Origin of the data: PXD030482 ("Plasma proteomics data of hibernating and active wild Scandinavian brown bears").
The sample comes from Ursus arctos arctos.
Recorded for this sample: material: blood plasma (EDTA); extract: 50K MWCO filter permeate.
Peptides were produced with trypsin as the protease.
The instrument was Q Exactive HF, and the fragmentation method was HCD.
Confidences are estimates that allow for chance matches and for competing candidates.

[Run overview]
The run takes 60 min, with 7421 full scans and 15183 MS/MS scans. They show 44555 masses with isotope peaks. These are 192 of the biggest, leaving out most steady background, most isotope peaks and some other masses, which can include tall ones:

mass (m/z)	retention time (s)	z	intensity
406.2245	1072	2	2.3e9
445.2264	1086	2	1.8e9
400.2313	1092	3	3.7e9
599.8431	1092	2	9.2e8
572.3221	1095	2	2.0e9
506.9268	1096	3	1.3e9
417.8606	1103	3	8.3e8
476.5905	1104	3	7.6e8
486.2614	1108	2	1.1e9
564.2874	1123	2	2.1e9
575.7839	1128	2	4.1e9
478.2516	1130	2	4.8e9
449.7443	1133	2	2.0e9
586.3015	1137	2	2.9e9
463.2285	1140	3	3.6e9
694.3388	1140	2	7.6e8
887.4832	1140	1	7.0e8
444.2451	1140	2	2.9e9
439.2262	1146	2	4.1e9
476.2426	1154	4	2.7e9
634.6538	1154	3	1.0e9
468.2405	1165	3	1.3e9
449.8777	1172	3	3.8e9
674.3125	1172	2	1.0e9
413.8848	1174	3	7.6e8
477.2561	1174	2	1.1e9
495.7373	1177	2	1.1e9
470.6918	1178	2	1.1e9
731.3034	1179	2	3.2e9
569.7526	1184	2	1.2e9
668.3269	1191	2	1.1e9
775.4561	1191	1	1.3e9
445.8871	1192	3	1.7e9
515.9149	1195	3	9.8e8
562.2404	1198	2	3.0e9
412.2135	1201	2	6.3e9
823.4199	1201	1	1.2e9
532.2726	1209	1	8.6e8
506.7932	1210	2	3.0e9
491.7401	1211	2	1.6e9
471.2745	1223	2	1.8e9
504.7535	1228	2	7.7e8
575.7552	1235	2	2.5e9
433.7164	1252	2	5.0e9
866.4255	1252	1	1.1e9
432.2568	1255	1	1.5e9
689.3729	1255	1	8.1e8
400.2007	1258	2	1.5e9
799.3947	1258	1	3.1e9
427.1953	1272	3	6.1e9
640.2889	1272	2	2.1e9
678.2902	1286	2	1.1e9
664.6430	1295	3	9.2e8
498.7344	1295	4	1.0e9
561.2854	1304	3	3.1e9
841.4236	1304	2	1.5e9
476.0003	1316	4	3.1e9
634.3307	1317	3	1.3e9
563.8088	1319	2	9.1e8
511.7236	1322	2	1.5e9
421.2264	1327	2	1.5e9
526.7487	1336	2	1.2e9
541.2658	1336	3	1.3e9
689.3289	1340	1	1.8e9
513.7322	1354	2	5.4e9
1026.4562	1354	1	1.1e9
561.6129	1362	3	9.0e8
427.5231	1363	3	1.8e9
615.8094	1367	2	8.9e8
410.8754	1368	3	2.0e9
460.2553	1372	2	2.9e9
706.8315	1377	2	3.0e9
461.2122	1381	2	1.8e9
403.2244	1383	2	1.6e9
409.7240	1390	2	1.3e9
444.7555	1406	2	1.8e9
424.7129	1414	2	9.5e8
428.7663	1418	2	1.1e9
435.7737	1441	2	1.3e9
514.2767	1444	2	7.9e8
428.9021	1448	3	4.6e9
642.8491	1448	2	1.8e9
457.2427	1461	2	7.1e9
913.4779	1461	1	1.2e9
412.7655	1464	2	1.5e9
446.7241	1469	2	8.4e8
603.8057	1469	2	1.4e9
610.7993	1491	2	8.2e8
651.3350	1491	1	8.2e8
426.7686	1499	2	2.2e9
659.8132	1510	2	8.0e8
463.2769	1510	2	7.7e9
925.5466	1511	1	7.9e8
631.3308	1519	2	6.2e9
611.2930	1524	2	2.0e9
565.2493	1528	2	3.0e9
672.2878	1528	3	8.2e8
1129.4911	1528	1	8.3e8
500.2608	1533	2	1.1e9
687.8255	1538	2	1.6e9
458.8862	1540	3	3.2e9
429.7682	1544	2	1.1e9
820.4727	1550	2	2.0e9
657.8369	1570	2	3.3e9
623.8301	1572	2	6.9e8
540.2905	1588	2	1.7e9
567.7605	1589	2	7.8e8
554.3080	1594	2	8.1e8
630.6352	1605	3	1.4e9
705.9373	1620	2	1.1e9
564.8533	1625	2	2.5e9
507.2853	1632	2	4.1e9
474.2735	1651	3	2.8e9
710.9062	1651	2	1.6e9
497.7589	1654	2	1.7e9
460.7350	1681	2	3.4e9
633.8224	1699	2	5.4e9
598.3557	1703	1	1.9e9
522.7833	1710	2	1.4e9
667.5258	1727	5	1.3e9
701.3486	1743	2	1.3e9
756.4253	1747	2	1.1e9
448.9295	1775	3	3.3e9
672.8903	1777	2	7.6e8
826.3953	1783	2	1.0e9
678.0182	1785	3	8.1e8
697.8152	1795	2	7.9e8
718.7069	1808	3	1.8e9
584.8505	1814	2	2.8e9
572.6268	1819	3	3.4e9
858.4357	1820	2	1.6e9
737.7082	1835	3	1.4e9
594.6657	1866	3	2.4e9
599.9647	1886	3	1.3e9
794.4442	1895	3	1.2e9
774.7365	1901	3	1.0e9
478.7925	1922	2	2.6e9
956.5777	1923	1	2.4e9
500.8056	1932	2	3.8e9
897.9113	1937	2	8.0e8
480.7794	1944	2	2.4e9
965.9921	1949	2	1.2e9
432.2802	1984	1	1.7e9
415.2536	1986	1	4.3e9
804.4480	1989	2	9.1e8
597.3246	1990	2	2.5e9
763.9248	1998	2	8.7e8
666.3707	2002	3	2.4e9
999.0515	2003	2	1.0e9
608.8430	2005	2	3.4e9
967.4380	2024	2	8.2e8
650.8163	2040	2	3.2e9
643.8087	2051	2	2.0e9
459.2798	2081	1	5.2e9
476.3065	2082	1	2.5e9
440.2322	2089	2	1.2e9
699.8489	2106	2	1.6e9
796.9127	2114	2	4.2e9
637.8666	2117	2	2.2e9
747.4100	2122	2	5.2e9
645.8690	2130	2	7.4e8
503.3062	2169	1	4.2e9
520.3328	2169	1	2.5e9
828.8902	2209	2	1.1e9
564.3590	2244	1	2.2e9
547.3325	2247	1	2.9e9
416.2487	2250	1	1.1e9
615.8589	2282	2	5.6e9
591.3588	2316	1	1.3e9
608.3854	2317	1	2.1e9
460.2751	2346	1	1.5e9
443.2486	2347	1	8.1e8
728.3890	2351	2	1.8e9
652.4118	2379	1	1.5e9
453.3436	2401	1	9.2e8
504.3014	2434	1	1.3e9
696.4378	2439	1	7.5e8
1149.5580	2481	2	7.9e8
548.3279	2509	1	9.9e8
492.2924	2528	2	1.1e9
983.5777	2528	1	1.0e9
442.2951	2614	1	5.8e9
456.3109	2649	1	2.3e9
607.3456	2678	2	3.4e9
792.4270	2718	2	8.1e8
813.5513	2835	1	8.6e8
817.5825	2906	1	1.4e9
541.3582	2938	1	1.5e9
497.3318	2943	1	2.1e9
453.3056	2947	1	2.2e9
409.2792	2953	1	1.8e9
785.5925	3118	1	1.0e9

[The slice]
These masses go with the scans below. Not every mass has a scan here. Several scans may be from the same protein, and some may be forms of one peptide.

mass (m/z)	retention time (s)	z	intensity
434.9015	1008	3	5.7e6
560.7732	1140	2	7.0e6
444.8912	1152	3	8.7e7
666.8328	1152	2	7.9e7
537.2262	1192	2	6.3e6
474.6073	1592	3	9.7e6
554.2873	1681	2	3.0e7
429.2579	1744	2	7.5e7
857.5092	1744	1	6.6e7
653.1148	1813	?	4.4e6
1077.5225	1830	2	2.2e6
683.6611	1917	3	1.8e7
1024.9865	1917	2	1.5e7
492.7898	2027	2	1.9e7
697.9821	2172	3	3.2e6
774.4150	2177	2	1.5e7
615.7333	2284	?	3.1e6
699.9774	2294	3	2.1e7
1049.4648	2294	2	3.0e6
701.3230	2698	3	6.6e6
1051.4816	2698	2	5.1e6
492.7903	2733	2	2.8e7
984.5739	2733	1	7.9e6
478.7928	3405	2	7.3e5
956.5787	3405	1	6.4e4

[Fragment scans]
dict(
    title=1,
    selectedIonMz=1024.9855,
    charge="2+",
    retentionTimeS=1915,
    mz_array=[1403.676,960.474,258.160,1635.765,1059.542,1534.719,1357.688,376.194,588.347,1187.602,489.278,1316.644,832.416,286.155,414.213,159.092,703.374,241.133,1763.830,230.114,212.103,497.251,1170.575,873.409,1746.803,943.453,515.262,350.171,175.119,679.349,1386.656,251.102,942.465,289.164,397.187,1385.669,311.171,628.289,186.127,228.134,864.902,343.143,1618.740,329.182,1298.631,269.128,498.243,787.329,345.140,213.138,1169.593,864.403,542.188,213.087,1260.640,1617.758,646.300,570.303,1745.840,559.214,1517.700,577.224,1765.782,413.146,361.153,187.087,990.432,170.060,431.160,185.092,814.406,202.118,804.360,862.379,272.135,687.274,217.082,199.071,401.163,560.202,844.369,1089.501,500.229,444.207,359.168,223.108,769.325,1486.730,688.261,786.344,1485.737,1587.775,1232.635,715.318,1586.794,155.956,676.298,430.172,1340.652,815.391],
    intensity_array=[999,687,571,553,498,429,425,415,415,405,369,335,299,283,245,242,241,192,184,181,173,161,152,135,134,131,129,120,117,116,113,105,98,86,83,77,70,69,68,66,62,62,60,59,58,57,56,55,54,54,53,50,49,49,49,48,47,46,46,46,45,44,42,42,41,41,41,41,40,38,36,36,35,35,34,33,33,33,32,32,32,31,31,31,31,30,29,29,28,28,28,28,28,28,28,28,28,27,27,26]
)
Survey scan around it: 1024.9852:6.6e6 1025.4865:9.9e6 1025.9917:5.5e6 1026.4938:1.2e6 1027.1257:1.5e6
Ion assignments:
- 175.119: y1+ +R
- 289.164: y2+ +N
- 376.194: y3+ +S
- 489.278: y4+ +L
- 588.347: y5+ +V
- 703.374: y6+ +D
- 832.416: y7+ +E
- 960.474: y8+ +Q
- 1059.542: y9+ +V
- 1187.602: y10+ +Q
- 1316.644: y11+ +E
- 1403.676: y12+ +S
- 1534.719: y13+ +M
- 1635.765: y14+ +T
- 1763.830: y15+ +Q
- 286.155: b2+ +WV
- 414.213: b3+ +Q
- 515.262: b4+ +T
- 646.300: b5+ +M
- 862.379: b7+ +SE
- 990.432: b8+ +Q
- 1089.501: b9+ +V
- 272.135: y2-NH3+
- 359.168: y3-NH3+
- 814.406: y7-H2O+
- 815.391: y7-NH3+
- 942.465: y8-H2O+
- 943.453: y8-NH3+
- 1169.593: y10-H2O+
- 1170.575: y10-NH3+
- 1298.631: y11-H2O+
- 1385.669: y12-H2O+
- 1386.656: y12-NH3+
- 1517.700: y13-NH3+
- 1617.758: y14-H2O+
- 1618.740: y14-NH3+
- 1746.803: y15-NH3+
- 873.409: y15-H2O++
- 397.187: b3-NH3+
- 497.251: b4-H2O+
- 628.289: b5-H2O+
- 715.318: b6-H2O+
- 844.369: b7-H2O+
- 258.160: a2+
- 199.071: internal SE-H2O
- 202.118: internal QT-CO
- 212.103: internal QT-H2O
- 217.082: internal SE
- 228.134: internal VQ
- 230.114: internal QT
- 311.171: internal VQT-H2O
- 329.182: internal VQT
- 343.143: internal QTM-H2O
- 345.140: internal SEQ
- 361.153: internal QTM
- 444.207: internal SEQV
- 159.092: Imm-W
ID: WVQTMSEQVQEDVLSNR (99%)
Protein: Apolipoprotein E (APOE, A0A384BKM2, Ursus maritimus)

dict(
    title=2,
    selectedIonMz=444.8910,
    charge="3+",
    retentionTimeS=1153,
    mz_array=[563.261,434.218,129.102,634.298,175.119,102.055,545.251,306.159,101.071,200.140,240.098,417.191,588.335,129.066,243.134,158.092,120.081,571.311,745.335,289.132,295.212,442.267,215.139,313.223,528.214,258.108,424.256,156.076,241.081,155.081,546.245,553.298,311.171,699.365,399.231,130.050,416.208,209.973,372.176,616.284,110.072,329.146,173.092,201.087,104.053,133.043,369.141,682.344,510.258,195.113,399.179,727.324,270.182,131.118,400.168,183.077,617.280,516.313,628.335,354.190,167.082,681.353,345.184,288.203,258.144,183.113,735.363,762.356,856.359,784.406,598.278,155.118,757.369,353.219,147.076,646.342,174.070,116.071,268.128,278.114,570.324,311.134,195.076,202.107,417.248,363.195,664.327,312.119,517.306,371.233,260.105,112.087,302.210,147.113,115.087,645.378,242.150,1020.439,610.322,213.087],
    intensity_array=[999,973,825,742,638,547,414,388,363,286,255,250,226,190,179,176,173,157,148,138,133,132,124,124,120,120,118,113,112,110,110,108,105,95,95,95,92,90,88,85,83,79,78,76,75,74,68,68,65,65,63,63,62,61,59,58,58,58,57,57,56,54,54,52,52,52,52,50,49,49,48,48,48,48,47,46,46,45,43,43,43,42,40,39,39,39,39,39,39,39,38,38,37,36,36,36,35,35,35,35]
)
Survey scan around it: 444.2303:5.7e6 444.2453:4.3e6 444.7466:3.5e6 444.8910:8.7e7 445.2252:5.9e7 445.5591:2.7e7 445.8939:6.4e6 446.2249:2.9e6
Ion assignments:
- 175.119: y1+ +R
- 306.159: y2+ +M
- 434.218: y3+ +Q
- 563.261: y4+ +E
- 634.298: y5+ +A
- 762.356: y6+ +Q
- 1020.439: y8+ +EE
- 200.140: b2+ +AK
- 313.223: b3+ +L
- 442.267: b4+ +E
- 571.311: b5+ +E
- 699.365: b6+ +Q
- 158.092: y1-NH3+
- 289.132: y2-NH3+
- 416.208: y3-H2O+
- 417.191: y3-NH3+
- 545.251: y4-H2O+
- 616.284: y5-H2O+
- 745.335: y6-NH3+
- 183.113: b2-NH3+
- 295.212: b3-H2O+
- 424.256: b4-H2O+
- 553.298: b5-H2O+
- 681.353: b6-H2O+
- 682.344: b6-NH3+
- 173.092: internal AE-CO
- 183.077: internal AE-H2O
- 201.087: internal AE
- 215.139: internal LE-CO
- 240.098: internal EQ-H2O
- 243.134: internal LE
- 258.108: internal EQ
- 260.105: internal QM
- 311.134: internal EQA-H2O
- 329.146: internal EQA
- 372.176: internal LEE
- 101.071: Imm-Q
- 102.055: Imm-E
- 104.053: Imm-M
- 112.087: Imm-R-NH3
ID: AKLEEQAEQMR (99%)
Protein: Apolipoprotein E (APOE, A0A384BKM2, Ursus maritimus)

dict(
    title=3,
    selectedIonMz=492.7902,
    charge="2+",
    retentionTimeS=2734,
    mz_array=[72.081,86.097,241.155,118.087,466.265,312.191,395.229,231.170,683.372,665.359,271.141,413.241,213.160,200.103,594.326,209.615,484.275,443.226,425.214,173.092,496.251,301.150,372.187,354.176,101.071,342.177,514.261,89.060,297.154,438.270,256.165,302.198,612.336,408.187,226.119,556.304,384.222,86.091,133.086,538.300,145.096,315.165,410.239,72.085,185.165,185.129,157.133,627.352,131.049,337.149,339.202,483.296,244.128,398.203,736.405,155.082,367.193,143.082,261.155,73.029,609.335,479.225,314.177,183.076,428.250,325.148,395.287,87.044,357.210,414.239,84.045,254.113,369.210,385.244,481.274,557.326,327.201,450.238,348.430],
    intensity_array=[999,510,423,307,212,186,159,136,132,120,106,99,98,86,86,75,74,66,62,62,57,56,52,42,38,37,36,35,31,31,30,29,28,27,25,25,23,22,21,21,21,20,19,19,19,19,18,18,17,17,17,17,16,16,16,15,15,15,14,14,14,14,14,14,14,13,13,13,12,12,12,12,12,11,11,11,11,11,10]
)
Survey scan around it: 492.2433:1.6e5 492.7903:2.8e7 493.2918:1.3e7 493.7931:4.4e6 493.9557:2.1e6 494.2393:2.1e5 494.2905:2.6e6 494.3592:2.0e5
Ion assignments:
- 118.087: y1+ +V
- 231.170: y2+ +L
- 241.155: b2+ +[+27.9949]-LV
- 312.191: b3+ +A
- 413.241: b4+ +T
- 484.275: b5+ +A
- 612.336: b6+ +Q
- 683.372: b7+ +A
- 395.229: b4-H2O+
- 466.265: b5-H2O+
- 594.326: b6-H2O+
- 665.359: b7-H2O+
- 736.405: b8-H2O+
- 213.160: a2+
- 385.244: a4+
- 143.082: internal AA
- 145.096: internal AT-CO
- 155.082: internal AT-H2O
- 157.133: internal AL-CO
- 173.092: internal AT
- 185.129: internal AL
- 200.103: internal AQ
- 226.119: internal ATA-H2O
- 244.128: internal ATA
- 256.165: internal AAL
- 271.141: internal AQA
- 301.150: internal TAQ
- 342.177: internal AQAA
- 372.187: internal ATAQ
- 384.222: internal QAAL
- 72.081: Imm-V
- 84.045: Imm-Q-NH3
- 86.097: Imm-L/I
- 101.071: Imm-Q
ID: [+27.9949]-LVATAQAALV (90%)
Protein: Albumin (ALB, A0A384C9B0, Ursus maritimus)

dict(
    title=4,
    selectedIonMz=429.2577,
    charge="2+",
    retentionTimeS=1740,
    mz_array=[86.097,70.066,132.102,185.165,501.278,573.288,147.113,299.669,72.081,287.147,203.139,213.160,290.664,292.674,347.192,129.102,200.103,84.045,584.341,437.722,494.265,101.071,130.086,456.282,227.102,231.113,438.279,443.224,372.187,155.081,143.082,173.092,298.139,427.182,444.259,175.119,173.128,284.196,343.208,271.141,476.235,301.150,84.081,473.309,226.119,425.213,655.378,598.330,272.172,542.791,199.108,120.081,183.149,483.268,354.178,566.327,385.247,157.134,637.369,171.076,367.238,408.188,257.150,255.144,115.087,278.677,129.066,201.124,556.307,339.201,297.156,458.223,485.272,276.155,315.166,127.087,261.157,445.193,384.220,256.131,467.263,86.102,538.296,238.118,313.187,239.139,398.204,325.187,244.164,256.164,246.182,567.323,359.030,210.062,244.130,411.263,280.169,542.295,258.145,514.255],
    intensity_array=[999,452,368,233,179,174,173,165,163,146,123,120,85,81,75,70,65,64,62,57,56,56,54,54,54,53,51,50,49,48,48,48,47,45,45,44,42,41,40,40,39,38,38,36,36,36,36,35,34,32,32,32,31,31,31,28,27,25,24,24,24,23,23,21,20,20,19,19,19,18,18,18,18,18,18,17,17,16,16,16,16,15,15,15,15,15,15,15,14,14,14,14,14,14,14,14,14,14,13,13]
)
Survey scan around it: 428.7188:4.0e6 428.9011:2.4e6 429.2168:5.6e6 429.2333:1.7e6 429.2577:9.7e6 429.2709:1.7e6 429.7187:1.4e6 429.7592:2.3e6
Ion assignments:
- 132.102: y1+ +L
- 203.139: y2+ +A
- 213.160: b2+ +LV
- 284.196: b3+ +A
- 385.247: b4+ +T
- 456.282: b5+ +A
- 584.341: b6+ +Q
- 655.378: b7+ +A
- 256.164: y3-H2O+
- 556.307: y6-H2O+
- 367.238: b4-H2O+
- 566.327: b6-H2O+
- 637.369: b7-H2O+
- 185.165: a2+
- 226.119: internal ATA-H2O
- 244.130: internal ATA
- 271.141: internal AQA
- 301.150: internal TAQ
- 372.187: internal ATAQ
- 72.081: Imm-V
- 84.045: Imm-Q-NH3
- 86.097: Imm-L/I
- 101.071: Imm-Q
ID: LVATAQAAL (99%)
Protein: Albumin (ALB, A0A384C9B0, Ursus maritimus)

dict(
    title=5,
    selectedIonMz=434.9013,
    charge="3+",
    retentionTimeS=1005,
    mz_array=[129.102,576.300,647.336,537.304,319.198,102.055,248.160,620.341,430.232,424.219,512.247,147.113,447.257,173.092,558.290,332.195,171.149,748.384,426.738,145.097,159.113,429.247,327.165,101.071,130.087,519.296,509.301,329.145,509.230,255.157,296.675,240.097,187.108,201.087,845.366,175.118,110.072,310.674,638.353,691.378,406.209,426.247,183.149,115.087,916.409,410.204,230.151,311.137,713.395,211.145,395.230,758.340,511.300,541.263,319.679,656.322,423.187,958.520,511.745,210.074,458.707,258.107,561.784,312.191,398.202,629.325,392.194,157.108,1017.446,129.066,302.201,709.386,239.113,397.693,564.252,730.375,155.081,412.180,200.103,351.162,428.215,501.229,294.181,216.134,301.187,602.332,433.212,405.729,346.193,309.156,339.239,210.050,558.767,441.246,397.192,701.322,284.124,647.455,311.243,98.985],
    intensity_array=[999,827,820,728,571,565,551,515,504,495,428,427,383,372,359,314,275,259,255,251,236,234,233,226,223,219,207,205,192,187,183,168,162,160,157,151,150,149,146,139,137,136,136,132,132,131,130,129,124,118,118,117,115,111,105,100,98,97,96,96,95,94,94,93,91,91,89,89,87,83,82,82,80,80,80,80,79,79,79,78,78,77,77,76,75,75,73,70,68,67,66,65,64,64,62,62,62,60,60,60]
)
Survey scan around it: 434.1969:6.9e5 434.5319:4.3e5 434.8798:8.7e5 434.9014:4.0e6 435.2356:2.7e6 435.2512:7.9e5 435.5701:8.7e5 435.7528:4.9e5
Ion assignments:
- 147.113: y1+ +K
- 248.160: y2+ +T
- 319.198: y3+ +A
- 447.257: y4+ +Q
- 576.300: y5+ +E
- 647.336: y6+ +A
- 748.384: y7+ +T
- 958.520: y9+ +PL
- 173.092: b3++ +ESK
- 129.102: y1-H2O+
- 130.087: y1-NH3+
- 230.151: y2-H2O+
- 301.187: y3-H2O+
- 429.247: y4-H2O+
- 430.232: y4-NH3+
- 558.290: y5-H2O+
- 629.325: y6-H2O+
- 730.375: y7-H2O+
- 327.165: b3-H2O+
- 424.219: b4-H2O+
- 537.304: b5-H2O+
- 638.353: b6-H2O+
- 319.679: b6-H2O++
- 709.386: b7-H2O+
- 102.055: a1+
- 183.149: internal PL-CO
- 200.103: internal QA
- 201.087: internal AE
- 211.145: internal PL
- 216.134: internal SK
- 240.097: internal EQ-H2O
- 258.107: internal EQ
- 294.181: internal PLT-H2O
- 311.137: internal AEQ-H2O
- 312.191: internal PLT
- 329.145: internal AEQ
- 339.239: internal KPL
- 101.071: Imm-Q
ID: ESKPLTAEQATK (99%)
Protein: Fibronectin (FN1, A0A452SY29, Ursus maritimus)
Probably mixed in: VSVTASGHTC[+57.0215]QR, charge 3, m/z 434.88; its peaks: y1+ 175.118, b2+ 187.108, y4+ 564.252, y6+ 758.340, y7+ 845.366, y8+ 916.409

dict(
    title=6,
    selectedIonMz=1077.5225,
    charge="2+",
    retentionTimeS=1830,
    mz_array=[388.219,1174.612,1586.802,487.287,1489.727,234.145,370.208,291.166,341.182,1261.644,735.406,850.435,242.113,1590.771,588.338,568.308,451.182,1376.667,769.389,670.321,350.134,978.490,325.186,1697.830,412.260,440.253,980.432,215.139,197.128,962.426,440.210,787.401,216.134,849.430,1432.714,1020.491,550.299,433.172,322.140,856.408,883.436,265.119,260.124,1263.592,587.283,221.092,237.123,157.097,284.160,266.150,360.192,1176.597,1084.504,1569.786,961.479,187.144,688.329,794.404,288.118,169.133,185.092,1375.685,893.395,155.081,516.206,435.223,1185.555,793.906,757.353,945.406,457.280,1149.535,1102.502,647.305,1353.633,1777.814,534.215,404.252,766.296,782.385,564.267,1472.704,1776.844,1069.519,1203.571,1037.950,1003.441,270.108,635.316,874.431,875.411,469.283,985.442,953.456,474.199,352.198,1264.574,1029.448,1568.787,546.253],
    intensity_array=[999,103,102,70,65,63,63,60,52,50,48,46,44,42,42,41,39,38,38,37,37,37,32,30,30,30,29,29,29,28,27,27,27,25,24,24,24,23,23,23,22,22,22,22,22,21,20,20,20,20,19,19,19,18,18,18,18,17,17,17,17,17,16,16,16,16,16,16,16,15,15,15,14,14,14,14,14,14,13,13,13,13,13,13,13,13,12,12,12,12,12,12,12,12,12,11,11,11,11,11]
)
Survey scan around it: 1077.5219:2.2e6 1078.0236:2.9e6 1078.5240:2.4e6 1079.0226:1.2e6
Ion assignments:
- 234.145: y2+ +SK
- 291.166: y3+ +G
- 388.219: y4+ +P
- 487.287: y5+ +V
- 588.338: y6+ +T
- 735.406: y7+ +F
- 850.435: y8+ +D
- 978.490: y9+ +Q
- 1174.612: y11+ +PV
- 1261.644: y12+ +S
- 1375.685: y13+ +N
- 1432.714: y14+ +G
- 1489.727: y15+ +G
- 1590.771: y16+ +T
- 1776.844: y18+ +GE
- 215.139: b2+ +IT
- 435.223: b4+ +YG
- 564.267: b5+ +E
- 893.395: b9+
- 980.432: b10+ +S
- 216.134: y2-H2O+
- 370.208: y4-H2O+
- 1472.704: y15-NH3+
- 197.128: b2-H2O+
- 360.192: b3-H2O+
- 546.253: b5-H2O+
- 647.305: b6-H2O+
- 962.426: b10-H2O+
- 187.144: a2+
- 155.081: internal PG
- 157.097: internal SP-CO
- 185.092: internal SP
- 221.092: internal YG
- 237.123: internal TY-CO
- 242.113: internal PGS
- 265.119: internal TY
- 266.150: internal SPV-H2O
- 270.108: internal GET-H2O
- 284.160: internal SPV
- 288.118: internal GET
- 322.140: internal TYG
- 325.186: internal PVQ
- 341.182: internal VPGS
- 350.134: internal YGE
- 451.182: internal TYGE
- 587.283: internal PVQDF
- 688.329: internal PVQDFT
ID: ITYGETGGNSPVQDFTVPGSK (99%)
Protein: Fibronectin (FN1, A0A452SY29, Ursus maritimus)

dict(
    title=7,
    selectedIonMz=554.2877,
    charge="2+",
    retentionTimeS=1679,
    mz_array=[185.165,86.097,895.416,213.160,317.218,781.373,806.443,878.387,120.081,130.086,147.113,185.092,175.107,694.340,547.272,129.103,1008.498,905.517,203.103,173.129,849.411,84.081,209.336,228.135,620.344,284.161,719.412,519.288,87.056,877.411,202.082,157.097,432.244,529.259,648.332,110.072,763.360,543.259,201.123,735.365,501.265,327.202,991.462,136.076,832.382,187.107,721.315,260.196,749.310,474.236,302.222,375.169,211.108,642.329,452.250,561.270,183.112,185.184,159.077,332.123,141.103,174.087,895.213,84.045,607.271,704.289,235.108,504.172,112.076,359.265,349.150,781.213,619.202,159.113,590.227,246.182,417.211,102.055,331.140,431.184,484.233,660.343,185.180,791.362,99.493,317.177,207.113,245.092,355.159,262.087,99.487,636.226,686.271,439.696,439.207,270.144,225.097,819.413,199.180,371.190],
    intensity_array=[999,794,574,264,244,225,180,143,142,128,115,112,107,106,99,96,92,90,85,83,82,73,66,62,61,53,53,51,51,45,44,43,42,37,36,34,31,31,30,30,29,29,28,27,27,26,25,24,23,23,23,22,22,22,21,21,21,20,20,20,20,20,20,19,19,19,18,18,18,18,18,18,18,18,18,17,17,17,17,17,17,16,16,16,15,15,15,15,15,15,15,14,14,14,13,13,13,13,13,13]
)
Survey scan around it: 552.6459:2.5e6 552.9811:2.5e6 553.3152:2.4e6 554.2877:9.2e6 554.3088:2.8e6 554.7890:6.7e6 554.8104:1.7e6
Ion assignments:
- 147.113: y1+ +K
- 260.196: y2+ +L
- 317.218: y3+ +G
- 432.244: y4+ +D
- 547.272: y5+ +S[+27.9949]
- 694.340: y6+ +F
- 781.373: y7+ +S
- 895.416: y8+ +N
- 1008.498: y9+ +L
- 213.160: b2+ +VL
- 327.202: b3+ +N
- 791.362: b7+
- 129.103: y1-H2O+
- 130.086: y1-NH3+
- 529.259: y5-H2O+
- 763.360: y7-H2O+
- 877.411: y8-H2O+
- 878.387: y8-NH3+
- 439.207: y8-H2O++
- 439.696: y8-NH3++
- 185.165: a2+
- 174.087: internal NS-CO
- 202.082: internal NS
- 207.113: internal SF-CO
- 228.135: internal LN
- 235.108: internal SF
- 331.140: internal NSF-H2O
- 349.150: internal NSF
- 84.081: Imm-K-NH3
- 86.097: Imm-L/I
- 87.056: Imm-N
- 120.081: Imm-F
ID: VLNSFS[+27.9949]DGLK (90%)
Protein: Hemoglobin subunit beta (HBB, P68011, Ursus maritimus) (or a close relative)

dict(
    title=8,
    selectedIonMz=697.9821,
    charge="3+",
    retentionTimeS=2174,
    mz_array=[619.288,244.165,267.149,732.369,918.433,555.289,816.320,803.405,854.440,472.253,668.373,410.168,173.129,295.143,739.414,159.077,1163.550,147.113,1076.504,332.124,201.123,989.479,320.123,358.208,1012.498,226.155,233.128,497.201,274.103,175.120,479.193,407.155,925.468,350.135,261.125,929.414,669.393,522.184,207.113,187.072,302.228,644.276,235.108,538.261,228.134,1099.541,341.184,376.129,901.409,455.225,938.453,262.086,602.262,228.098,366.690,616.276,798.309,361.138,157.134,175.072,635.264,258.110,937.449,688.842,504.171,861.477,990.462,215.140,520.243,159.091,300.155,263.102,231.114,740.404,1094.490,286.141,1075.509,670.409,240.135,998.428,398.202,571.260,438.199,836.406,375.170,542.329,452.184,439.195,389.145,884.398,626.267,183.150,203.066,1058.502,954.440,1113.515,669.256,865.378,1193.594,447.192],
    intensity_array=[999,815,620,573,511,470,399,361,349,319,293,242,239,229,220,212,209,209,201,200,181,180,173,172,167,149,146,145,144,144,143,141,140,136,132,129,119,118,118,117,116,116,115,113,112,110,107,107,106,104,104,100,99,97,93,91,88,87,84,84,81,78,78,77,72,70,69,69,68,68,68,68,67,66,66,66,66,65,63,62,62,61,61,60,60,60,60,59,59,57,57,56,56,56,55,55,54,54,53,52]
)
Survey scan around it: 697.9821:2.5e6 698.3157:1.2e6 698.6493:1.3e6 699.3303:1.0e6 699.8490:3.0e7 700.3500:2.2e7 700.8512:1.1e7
Ion assignments:
- 147.113: y1+ +K
- 244.165: y2+ +P
- 358.208: y3+ +N
- 472.253: y4+ +N
- 619.288: y5+ +M[+15.9949]
- 732.369: y6+ +I
- 366.690: y6++
- 803.405: y7+ +A
- 918.433: y8+ +D
- 989.479: y9+ +A
- 1076.504: y10+ +S
- 1163.550: y11+ +S
- 295.143: b2+ +FF
- 410.168: b3+ +D
- 497.201: b4+ +S
- 644.276: b5+ +F
- 816.320: b7+ +GD
- 929.414: b8+ +L
- 226.155: y2-H2O+
- 341.184: y3-NH3+
- 455.225: y4-NH3+
- 555.289: y5-CH4SO+
- 602.262: y5-NH3+
- 668.373: y6-CH4SO+
- 739.414: y7-CH4SO+
- 854.440: y8-CH4SO+
- 901.409: y8-NH3+
- 925.468: y9-CH4SO+
- 1058.502: y10-H2O+
- 1099.541: y11-CH4SO+
- 479.193: b4-H2O+
- 626.267: b5-H2O+
- 798.309: b7-H2O+
- 998.428: b9-H2O+
- 267.149: a2+
- 616.276: a5+
- 159.077: internal SA
- 173.129: internal LS-CO
- 175.072: internal SS
- 187.072: internal AD
- 201.123: internal LS
- 203.066: internal DS
- 207.113: internal SF-CO
- 235.108: internal SF
- 258.110: internal ADA
- 261.125: internal IM[+15.9949]
- 262.086: internal M[+15.9949]N
- 263.102: internal FD
- 274.103: internal SAD
- 286.141: internal GDL
- 300.155: internal DAI
- 320.123: internal FGD
- 332.124: internal FDS-H2O
- 350.135: internal FDS
- 361.138: internal SSAD
- 375.170: internal IM[+15.9949]N
- 376.129: internal M[+15.9949]NN
- 407.155: internal DSFG
- 447.192: internal DAIM[+15.9949]
ID: FFDSFGDLSSADAIM[+15.9949]NNPK (99%)
Protein: Hemoglobin subunit beta (HBB, P68011, Ursus maritimus) (or a close relative)

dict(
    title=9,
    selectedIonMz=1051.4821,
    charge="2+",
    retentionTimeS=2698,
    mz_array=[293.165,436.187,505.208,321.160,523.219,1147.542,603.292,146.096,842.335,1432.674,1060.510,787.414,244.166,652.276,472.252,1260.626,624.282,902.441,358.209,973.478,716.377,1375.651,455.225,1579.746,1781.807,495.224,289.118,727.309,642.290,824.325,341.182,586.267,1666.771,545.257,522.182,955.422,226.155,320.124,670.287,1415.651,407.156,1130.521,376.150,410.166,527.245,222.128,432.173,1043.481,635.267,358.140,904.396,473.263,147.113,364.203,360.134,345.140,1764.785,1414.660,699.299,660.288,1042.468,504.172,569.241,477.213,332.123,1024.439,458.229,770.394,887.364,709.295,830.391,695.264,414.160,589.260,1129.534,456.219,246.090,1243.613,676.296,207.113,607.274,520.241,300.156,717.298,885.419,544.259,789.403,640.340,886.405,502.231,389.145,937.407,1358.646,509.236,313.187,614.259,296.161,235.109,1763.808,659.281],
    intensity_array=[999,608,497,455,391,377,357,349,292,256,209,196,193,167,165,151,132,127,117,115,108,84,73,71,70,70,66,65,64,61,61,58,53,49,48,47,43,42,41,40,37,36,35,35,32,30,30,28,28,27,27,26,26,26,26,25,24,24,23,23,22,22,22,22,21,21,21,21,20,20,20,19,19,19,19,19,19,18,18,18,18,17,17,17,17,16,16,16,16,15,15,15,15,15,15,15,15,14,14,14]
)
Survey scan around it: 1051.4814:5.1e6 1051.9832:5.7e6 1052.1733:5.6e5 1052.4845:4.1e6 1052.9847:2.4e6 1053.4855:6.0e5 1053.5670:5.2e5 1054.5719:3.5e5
Relative to scan 8, this peptide measures about 10.03 Da heavier. The peaks in common include scan 8's y1+, y2+, y3+ and y4+.
Ion assignments:
- 147.113: y1+ +K
- 244.166: y2+ +P
- 358.209: y3+ +N
- 472.252: y4+ +N
- 603.292: y5+ +M
- 716.377: y6+ +I
- 787.414: y7+ +A
- 902.441: y8+ +D
- 973.478: y9+ +A
- 1060.510: y10+ +S
- 1147.542: y11+ +S
- 1260.626: y12+ +L
- 1375.651: y13+ +D
- 1432.674: y14+ +G
- 1579.746: y15+ +F
- 1666.771: y16+ +S
- 1781.807: y17+ +D
- 321.160: b2+ +[+26.0157]-FF
- 436.187: b3+ +D
- 523.219: b4+ +S
- 670.287: b5+ +F
- 727.309: b6+ +G
- 842.335: b7+ +D
- 955.422: b8+ +L
- 226.155: y2-H2O+
- 341.182: y3-NH3+
- 455.225: y4-NH3+
- 586.267: y5-NH3+
- 770.394: y7-NH3+
- 885.419: y8-NH3+
- 1043.481: y10-NH3+
- 1129.534: y11-H2O+
- 1130.521: y11-NH3+
- 1414.660: y14-H2O+
- 1415.651: y14-NH3+
- 1764.785: y17-NH3+
- 505.208: b4-H2O+
- 652.276: b5-H2O+
- 709.295: b6-H2O+
- 824.325: b7-H2O+
- 937.407: b8-H2O+
- 1024.439: b9-H2O+
- 146.096: a1+
- 293.165: a2+
- 495.224: a4+
- 642.290: a5+
- 207.113: internal SF-CO
- 235.109: internal SF
- 246.090: internal MN
- 300.156: internal DAI
- 320.124: internal FGD
- 345.140: internal SADA
- 360.134: internal MNN
- 407.156: internal DSFG
ID: [+26.0157]-FFDSFGDLSSADAIMNNPK (85%)
Protein: Hemoglobin subunit beta (HBB, P68011, Ursus maritimus) (or a close relative)

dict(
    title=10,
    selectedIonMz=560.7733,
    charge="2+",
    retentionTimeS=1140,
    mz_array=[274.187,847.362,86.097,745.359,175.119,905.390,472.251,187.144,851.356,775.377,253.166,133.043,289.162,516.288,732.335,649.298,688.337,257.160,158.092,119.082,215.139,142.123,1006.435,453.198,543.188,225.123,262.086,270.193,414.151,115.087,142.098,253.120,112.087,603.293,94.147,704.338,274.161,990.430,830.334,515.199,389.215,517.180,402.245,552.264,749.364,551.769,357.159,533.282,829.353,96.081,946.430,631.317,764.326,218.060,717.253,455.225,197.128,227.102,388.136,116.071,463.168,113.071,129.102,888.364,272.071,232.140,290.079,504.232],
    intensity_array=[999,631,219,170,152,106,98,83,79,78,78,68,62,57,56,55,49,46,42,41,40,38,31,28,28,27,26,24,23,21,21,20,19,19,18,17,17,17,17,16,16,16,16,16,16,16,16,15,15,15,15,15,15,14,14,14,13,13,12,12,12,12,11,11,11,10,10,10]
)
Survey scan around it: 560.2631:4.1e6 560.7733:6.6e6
Ion assignments:
- 175.119: y1+ +R
- 274.187: y2+ +V
- 389.215: y3+ +D
- 649.298: y5+ +ME
- 764.326: y6+ +D
- 851.356: y7+ +S
- 504.232: y8++ +R
- 270.193: b2+ +LR
- 472.251: b4+ +SD
- 603.293: b5+ +M
- 732.335: b6+ +E
- 847.362: b7+ +D
- 946.430: b8+ +V
- 158.092: y1-NH3+
- 257.160: y2-NH3+
- 990.430: y8-NH3+
- 253.166: b2-NH3+
- 455.225: b4-NH3+
- 829.353: b7-H2O+
- 830.334: b7-NH3+
- 704.338: a6+
- 551.769: parent-H2O++
- 552.264: parent-NH3++
- 86.097: Imm-L/I
- 112.087: Imm-R-NH3
ID: LRSDMEDVR (99%)
Protein: Apolipoprotein E (APOE, A0A384BKM2, Ursus maritimus)

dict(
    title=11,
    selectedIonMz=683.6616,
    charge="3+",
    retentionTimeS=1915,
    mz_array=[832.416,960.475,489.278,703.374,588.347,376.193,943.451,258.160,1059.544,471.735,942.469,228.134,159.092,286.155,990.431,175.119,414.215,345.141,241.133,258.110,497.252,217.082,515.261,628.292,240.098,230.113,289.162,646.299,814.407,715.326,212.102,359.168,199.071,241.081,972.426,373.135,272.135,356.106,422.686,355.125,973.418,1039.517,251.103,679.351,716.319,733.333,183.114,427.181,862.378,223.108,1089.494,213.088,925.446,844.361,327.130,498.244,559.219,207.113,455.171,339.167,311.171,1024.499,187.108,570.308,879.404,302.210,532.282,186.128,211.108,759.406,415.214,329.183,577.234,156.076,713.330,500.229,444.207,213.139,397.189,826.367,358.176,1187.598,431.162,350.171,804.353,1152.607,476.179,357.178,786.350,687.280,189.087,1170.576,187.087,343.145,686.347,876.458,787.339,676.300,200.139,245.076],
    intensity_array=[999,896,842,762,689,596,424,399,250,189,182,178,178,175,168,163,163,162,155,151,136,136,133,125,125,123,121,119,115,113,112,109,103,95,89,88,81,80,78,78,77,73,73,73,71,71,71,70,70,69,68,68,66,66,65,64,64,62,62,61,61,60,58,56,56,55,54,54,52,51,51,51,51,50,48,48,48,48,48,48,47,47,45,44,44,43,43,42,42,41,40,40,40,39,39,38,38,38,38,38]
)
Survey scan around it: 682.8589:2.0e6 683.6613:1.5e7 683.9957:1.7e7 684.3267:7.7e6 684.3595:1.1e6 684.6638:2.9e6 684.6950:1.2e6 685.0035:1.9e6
The same neutral mass as scan 1, at another charge and at about the same time. Shared peaks include scan 1's y3+, y4+, y5+, y6+, y7+, y8+, y9+ and y10+.
Ion assignments:
- 175.119: y1+ +R
- 289.162: y2+ +N
- 376.193: y3+ +S
- 489.278: y4+ +L
- 588.347: y5+ +V
- 703.374: y6+ +D
- 832.416: y7+ +E
- 960.475: y8+ +Q
- 1059.544: y9+ +V
- 1187.598: y10+ +Q
- 286.155: b2+ +WV
- 414.215: b3+ +Q
- 515.261: b4+ +T
- 646.299: b5+ +M
- 733.333: b6+ +S
- 862.378: b7+ +E
- 990.431: b8+ +Q
- 1089.494: b9+ +V
- 272.135: y2-NH3+
- 359.168: y3-NH3+
- 686.347: y6-NH3+
- 814.407: y7-H2O+
- 942.469: y8-H2O+
- 943.451: y8-NH3+
- 471.735: y8-H2O++
- 1170.576: y10-NH3+
- 397.189: b3-NH3+
- 497.252: b4-H2O+
- 628.292: b5-H2O+
- 715.326: b6-H2O+
- 844.361: b7-H2O+
- 972.426: b8-H2O+
- 258.160: a2+
- 189.087: internal SE-CO
- 199.071: internal SE-H2O
- 200.139: internal VQ-CO
- 212.102: internal QT-H2O
- 217.082: internal SE
- 228.134: internal VQ
- 230.113: internal QT
- 240.098: internal EQ-H2O
- 245.076: internal ED
- 258.110: internal EQ
- 311.171: internal VQT-H2O
- 327.130: internal SEQ-H2O
- 329.183: internal VQT
- 339.167: internal EQV-H2O
- 345.141: internal SEQ
- 355.125: internal QED-H2O
- 357.178: internal EQV
- 373.135: internal QED
- 444.207: internal SEQV
- 476.179: internal MSEQ
- 159.092: Imm-W
ID: WVQTMSEQVQEDVLSNR (99%)
Protein: Apolipoprotein E (APOE, A0A384BKM2, Ursus maritimus)

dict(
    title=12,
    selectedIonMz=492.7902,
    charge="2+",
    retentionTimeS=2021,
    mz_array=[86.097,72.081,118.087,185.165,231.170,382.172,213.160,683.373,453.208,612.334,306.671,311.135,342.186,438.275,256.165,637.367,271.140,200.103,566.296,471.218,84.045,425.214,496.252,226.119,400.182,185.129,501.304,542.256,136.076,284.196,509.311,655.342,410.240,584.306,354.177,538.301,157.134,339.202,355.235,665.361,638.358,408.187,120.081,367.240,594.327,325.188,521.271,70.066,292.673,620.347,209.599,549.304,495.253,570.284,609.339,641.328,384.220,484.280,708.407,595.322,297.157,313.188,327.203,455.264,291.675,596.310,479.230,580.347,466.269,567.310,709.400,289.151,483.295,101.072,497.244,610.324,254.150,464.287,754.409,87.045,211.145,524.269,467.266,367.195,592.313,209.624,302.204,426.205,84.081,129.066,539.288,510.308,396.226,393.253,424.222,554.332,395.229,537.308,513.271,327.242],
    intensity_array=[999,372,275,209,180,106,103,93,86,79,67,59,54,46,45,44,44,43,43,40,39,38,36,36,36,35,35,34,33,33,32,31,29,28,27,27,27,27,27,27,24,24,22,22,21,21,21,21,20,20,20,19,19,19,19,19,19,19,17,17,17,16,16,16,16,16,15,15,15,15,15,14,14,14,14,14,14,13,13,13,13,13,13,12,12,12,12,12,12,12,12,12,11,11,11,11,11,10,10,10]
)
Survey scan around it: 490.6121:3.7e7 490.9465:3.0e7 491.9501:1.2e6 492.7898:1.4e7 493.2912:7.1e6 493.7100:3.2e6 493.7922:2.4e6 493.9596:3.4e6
The same precursor as scan 3, but 12 min earlier. A modification may sit on another residue here, which would move the fragments between the two sites. The peaks in common include scan 3's b5+, b6+, b7+, y1+ and y2+.
Ion assignments:
- 118.087: y1+ +V
- 231.170: y2+ +L
- 302.204: y3+ +A
- 501.304: y5+ +QA
- 213.160: b2+ +LV
- 284.196: b3+ +A
- 484.280: b5+ +T[+27.9949]A
- 612.334: b6+ +Q
- 683.373: b7+ +A
- 754.409: b8+ +A
- 355.235: y4-H2O+
- 395.229: b4-H2O+
- 466.269: b5-H2O+
- 594.327: b6-H2O+
- 665.361: b7-H2O+
- 185.165: a2+
- 157.134: internal AL-CO
- 185.129: internal AL
- 200.103: internal AQ
- 256.165: internal AAL
- 271.140: internal AQA
- 400.182: internal AT[+27.9949]AQ
- 72.081: Imm-V
- 84.045: Imm-Q-NH3
- 86.097: Imm-L/I
- 101.072: Imm-Q
ID: LVAT[+27.9949]AQAALV (85%)
Protein: Albumin (ALB, A0A384C9B0, Ursus maritimus)

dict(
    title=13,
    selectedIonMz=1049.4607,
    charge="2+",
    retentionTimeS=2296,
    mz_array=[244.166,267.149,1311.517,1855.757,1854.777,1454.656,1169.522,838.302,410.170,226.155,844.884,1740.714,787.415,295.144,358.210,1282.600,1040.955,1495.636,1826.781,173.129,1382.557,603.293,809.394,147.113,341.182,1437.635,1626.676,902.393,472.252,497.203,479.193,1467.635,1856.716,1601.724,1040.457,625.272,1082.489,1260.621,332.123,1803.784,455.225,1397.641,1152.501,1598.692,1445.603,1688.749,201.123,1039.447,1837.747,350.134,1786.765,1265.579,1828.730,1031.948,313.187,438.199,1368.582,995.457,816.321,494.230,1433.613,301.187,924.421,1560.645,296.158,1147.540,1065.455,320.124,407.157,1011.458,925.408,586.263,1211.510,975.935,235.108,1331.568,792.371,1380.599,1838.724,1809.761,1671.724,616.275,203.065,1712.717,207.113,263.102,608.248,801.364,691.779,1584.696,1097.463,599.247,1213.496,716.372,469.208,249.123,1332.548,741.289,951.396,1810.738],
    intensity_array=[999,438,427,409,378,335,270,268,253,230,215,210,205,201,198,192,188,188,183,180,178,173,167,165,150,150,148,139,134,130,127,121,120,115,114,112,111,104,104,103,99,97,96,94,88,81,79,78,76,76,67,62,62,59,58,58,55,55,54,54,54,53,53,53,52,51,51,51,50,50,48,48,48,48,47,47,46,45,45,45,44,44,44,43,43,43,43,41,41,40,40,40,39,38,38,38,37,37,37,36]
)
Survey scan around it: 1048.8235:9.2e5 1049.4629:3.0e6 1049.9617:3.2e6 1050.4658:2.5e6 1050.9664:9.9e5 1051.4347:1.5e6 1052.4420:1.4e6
Against scan 9, this peptide measures about 4.04 Da lighter. Recurring here: that scan's y1+, y2+, y3+, y4+, y5+, y6+ and y7+.
Ion assignments:
- 147.113: y1+ +K
- 244.166: y2+ +P
- 358.210: y3+ +N
- 472.252: y4+ +N
- 603.293: y5+ +M
- 716.372: y6+ +I
- 787.415: y7+ +A
- 924.421: y8+ +D[+21.9819]
- 995.457: y9+ +A
- 1082.489: y10+ +S
- 1169.522: y11+ +S
- 1282.600: y12+ +L
- 1397.641: y13+ +D
- 1454.656: y14+ +G
- 1601.724: y15+ +F
- 801.364: y15++
- 1688.749: y16+ +S
- 844.884: y16++
- 1803.784: y17+ +D
- 902.393: y17++
- 975.935: y18++ +F
- 295.144: b2+ +FF
- 410.170: b3+ +D
- 497.203: b4+ +S
- 816.321: b7+ +FGD
- 1311.517: b12+
- 1382.557: b13+ +A
- 1495.636: b14+ +I
- 1626.676: b15+ +M
- 1740.714: b16+ +N
- 1854.777: b17+ +N
- 226.155: y2-H2O+
- 341.182: y3-NH3+
- 455.225: y4-NH3+
- 586.263: y5-NH3+
- 1065.455: y10-NH3+
- 1152.501: y11-NH3+
- 1265.579: y12-NH3+
- 1380.599: y13-NH3+
- 1437.635: y14-NH3+
- 1584.696: y15-NH3+
- 792.371: y15-H2O++
- 1671.724: y16-NH3+
- 1786.765: y17-NH3+
- 479.193: b4-H2O+
- 1837.747: b17-NH3+
- 267.149: a2+
- 469.208: a4+
- 1467.635: a14+
- 1712.717: a16+
- 1040.457: parent-H2O++
- 1040.955: parent-NH3++
- 173.129: internal LS-CO
- 201.123: internal LS
- 203.065: internal DS
- 207.113: internal SF-CO
- 235.108: internal SF
- 263.102: internal FD
- 320.124: internal FGD
- 332.123: internal FDS-H2O
- 350.134: internal FDS
- 407.157: internal DSFG
ID: FFDSFGDLSSADAIMNNPK, carrying a sodium ion in place of a proton (+21.982 Da) at an undetermined site (90%)
Protein: Hemoglobin subunit beta (HBB, P68011, Ursus maritimus) (or a close relative)

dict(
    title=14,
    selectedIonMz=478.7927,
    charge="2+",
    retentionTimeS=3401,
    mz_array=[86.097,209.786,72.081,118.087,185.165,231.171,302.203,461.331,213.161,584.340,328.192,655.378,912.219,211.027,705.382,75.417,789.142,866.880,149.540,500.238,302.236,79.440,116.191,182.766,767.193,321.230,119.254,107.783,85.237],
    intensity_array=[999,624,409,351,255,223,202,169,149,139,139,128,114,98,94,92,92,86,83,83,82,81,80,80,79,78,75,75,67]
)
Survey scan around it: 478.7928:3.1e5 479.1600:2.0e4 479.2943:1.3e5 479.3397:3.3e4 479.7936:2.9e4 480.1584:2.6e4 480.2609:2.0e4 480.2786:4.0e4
Compared with scan 3, this peptide measures about 28.00 Da lighter. Shared peaks include scan 3's y1+ and y2+. Moved by the same mass: that scan's b2+ to 213.161, b6+ to 584.340, b7+ to 655.378.
Ion assignments:
- 118.087: y1+ +V
- 231.171: y2+ +L
- 213.161: b2+ +LV
- 584.340: b6+
- 655.378: b7+ +A
- 185.165: a2+
- 72.081: Imm-V
- 86.097: Imm-L/I
ID: LVATAQAALV (99%)
Protein: Albumin (ALB, A0A384C9B0, Ursus maritimus)

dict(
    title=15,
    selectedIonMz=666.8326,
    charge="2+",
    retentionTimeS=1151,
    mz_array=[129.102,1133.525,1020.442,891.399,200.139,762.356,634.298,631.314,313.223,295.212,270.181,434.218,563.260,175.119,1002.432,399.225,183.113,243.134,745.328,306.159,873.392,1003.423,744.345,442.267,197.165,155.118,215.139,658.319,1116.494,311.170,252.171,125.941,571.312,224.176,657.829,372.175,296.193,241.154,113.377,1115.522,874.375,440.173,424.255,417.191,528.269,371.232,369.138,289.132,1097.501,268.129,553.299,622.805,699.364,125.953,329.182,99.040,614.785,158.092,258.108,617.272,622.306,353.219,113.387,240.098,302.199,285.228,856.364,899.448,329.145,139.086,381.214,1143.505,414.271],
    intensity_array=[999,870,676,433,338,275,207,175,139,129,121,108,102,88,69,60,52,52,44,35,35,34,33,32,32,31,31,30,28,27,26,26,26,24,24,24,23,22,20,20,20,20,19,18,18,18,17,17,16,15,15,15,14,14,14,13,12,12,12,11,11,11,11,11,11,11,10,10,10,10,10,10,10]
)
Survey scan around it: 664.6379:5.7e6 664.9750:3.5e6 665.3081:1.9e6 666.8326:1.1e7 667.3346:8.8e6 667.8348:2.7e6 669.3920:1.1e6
Same neutral mass as scan 2, at another charge and at about the same time. Shared peaks include that scan's b6+, y1+, y2+, y3+, y4+, y5+, y6+ and y8+.
Ion assignments:
- 175.119: y1+ +R
- 306.159: y2+ +M
- 434.218: y3+ +Q
- 563.260: y4+ +E
- 634.298: y5+ +A
- 762.356: y6+ +Q
- 891.399: y7+ +E
- 1020.442: y8+ +E
- 1133.525: y9+ +L
- 631.314: y10++ +K
- 200.139: b2+ +AK
- 313.223: b3+ +L
- 442.267: b4+ +E
- 571.312: b5+ +E
- 699.364: b6+ +Q
- 899.448: b8+ +AE
- 158.092: y1-NH3+
- 289.132: y2-NH3+
- 417.191: y3-NH3+
- 617.272: y5-NH3+
- 744.345: y6-H2O+
- 745.328: y6-NH3+
- 873.392: y7-H2O+
- 874.375: y7-NH3+
- 1002.432: y8-H2O+
- 1003.423: y8-NH3+
- 1115.522: y9-H2O+
- 1116.494: y9-NH3+
- 622.306: y10-H2O++
- 622.805: y10-NH3++
- 183.113: b2-NH3+
- 295.212: b3-H2O+
- 296.193: b3-NH3+
- 424.255: b4-H2O+
- 553.299: b5-H2O+
- 285.228: a3+
- 414.271: a4+
- 657.829: parent-H2O++
- 658.319: parent-NH3++
- 215.139: internal LE-CO
- 240.098: internal EQ-H2O
- 243.134: internal LE
- 258.108: internal EQ
- 329.145: internal EQA
- 353.219: internal KLE-H2O
- 371.232: internal KLE
- 372.175: internal LEE
ID: AKLEEQAEQMR (99%)
Protein: Apolipoprotein E (APOE, A0A384BKM2, Ursus maritimus)

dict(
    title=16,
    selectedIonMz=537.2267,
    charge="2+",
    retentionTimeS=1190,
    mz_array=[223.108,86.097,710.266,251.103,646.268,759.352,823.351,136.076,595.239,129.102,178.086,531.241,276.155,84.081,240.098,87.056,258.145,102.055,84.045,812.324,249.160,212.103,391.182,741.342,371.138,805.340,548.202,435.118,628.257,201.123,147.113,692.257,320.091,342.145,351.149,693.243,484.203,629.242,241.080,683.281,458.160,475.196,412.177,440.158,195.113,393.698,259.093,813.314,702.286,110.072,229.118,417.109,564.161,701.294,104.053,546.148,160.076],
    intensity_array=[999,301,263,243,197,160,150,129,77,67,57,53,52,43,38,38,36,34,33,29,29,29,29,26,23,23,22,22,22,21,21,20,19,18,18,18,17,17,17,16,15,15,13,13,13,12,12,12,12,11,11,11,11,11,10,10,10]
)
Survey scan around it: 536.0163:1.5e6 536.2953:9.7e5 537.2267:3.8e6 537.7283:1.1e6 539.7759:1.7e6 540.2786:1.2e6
Ion assignments:
- 147.113: y1+ +K
- 276.155: y2+ +E
- 391.182: y3+ +D
- 595.239: y5+ +GM[+15.9949]
- 710.266: y6+ +N[+0.9840]
- 823.351: y7+ +L
- 412.177: y7++
- 251.103: b2+ +SY
- 129.102: y1-H2O+
- 258.145: y2-H2O+
- 531.241: y5-CH4SO+
- 646.268: y6-CH4SO+
- 692.257: y6-H2O+
- 693.243: y6-NH3+
- 759.352: y7-CH4SO+
- 805.340: y7-H2O+
- 223.108: a2+
- 201.123: internal LN[+0.9840]-CO
- 229.118: internal LN[+0.9840]
- 320.091: internal N[+0.9840]GM[+15.9949]
- 435.118: internal N[+0.9840]GM[+15.9949]D
- 84.045: Imm-E-H2O
- 84.081: Imm-K-NH3
- 86.097: Imm-L/I
- 102.055: Imm-E
- 104.053: Imm-M
- 136.076: Imm-Y
ID: SYLN[+0.9840]GM[+15.9949]DEK (99%)
Protein: Apolipoprotein C-II (APOC2, A0A452QJS6, Ursus americanus)

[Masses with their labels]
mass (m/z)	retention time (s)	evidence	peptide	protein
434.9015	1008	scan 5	ESKPLTAEQATK	FN1
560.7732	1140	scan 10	LRSDMEDVR	APOE
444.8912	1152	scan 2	AKLEEQAEQMR	APOE
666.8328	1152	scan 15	AKLEEQAEQMR	APOE
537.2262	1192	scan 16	SYLN[+0.9840]GM[+15.9949]DEK	APOC2
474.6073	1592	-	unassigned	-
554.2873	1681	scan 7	VLNSFS[+27.9949]DGLK	HBB (or a close relative)
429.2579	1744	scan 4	LVATAQAAL	ALB
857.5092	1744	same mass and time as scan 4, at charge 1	LVATAQAAL	ALB
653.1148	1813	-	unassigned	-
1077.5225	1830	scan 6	ITYGETGGNSPVQDFTVPGSK	FN1
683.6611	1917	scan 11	WVQTMSEQVQEDVLSNR	APOE
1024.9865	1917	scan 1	WVQTMSEQVQEDVLSNR	APOE
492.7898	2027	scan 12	LVAT[+27.9949]AQAALV	ALB
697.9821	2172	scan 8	FFDSFGDLSSADAIM[+15.9949]NNPK	HBB (or a close relative)
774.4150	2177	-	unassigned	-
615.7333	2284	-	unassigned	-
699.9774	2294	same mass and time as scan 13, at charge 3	FFDSFGDLSSADAIMNNPK, carrying a sodium ion in place of a proton (+21.982 Da) at an undetermined site	HBB (or a close relative)
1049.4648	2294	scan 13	FFDSFGDLSSADAIMNNPK plus a sodium ion in place of a proton (+21.982 Da), site not determined	HBB (or a close relative)
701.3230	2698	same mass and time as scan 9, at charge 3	[+26.0157]-FFDSFGDLSSADAIMNNPK	HBB (or a close relative)
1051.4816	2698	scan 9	[+26.0157]-FFDSFGDLSSADAIMNNPK	HBB (or a close relative)
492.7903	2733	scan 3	[+27.9949]-LVATAQAALV	ALB
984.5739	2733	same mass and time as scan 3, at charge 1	[+27.9949]-LVATAQAALV	ALB
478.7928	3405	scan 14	LVATAQAALV	ALB
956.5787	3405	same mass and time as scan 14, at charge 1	LVATAQAALV	ALB

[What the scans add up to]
- Scans 1, 2, 10, 11 and 15: 3 peptides of Apolipoprotein E (APOE, A0A384BKM2, Ursus maritimus). These scans cover residues 63-79, 128-136 and 265-275 of its 323 residues.
- Scans 3, 4, 12 and 14: 2 peptides of Albumin (ALB, A0A384C9B0, Ursus maritimus). These scans cover residues 599-608 of its 608 residues.
- Scans 5 and 6: 2 peptides of Fibronectin (FN1, A0A452SY29, Ursus maritimus). These scans cover residues 985-996 and 1571-1591 of its 2476 residues.
- Scans 7, 8, 9 and 13: 2 peptides of Hemoglobin subunit beta (HBB, P68011, Ursus maritimus). These scans cover residues 41-59 and 67-76 of its 146 residues.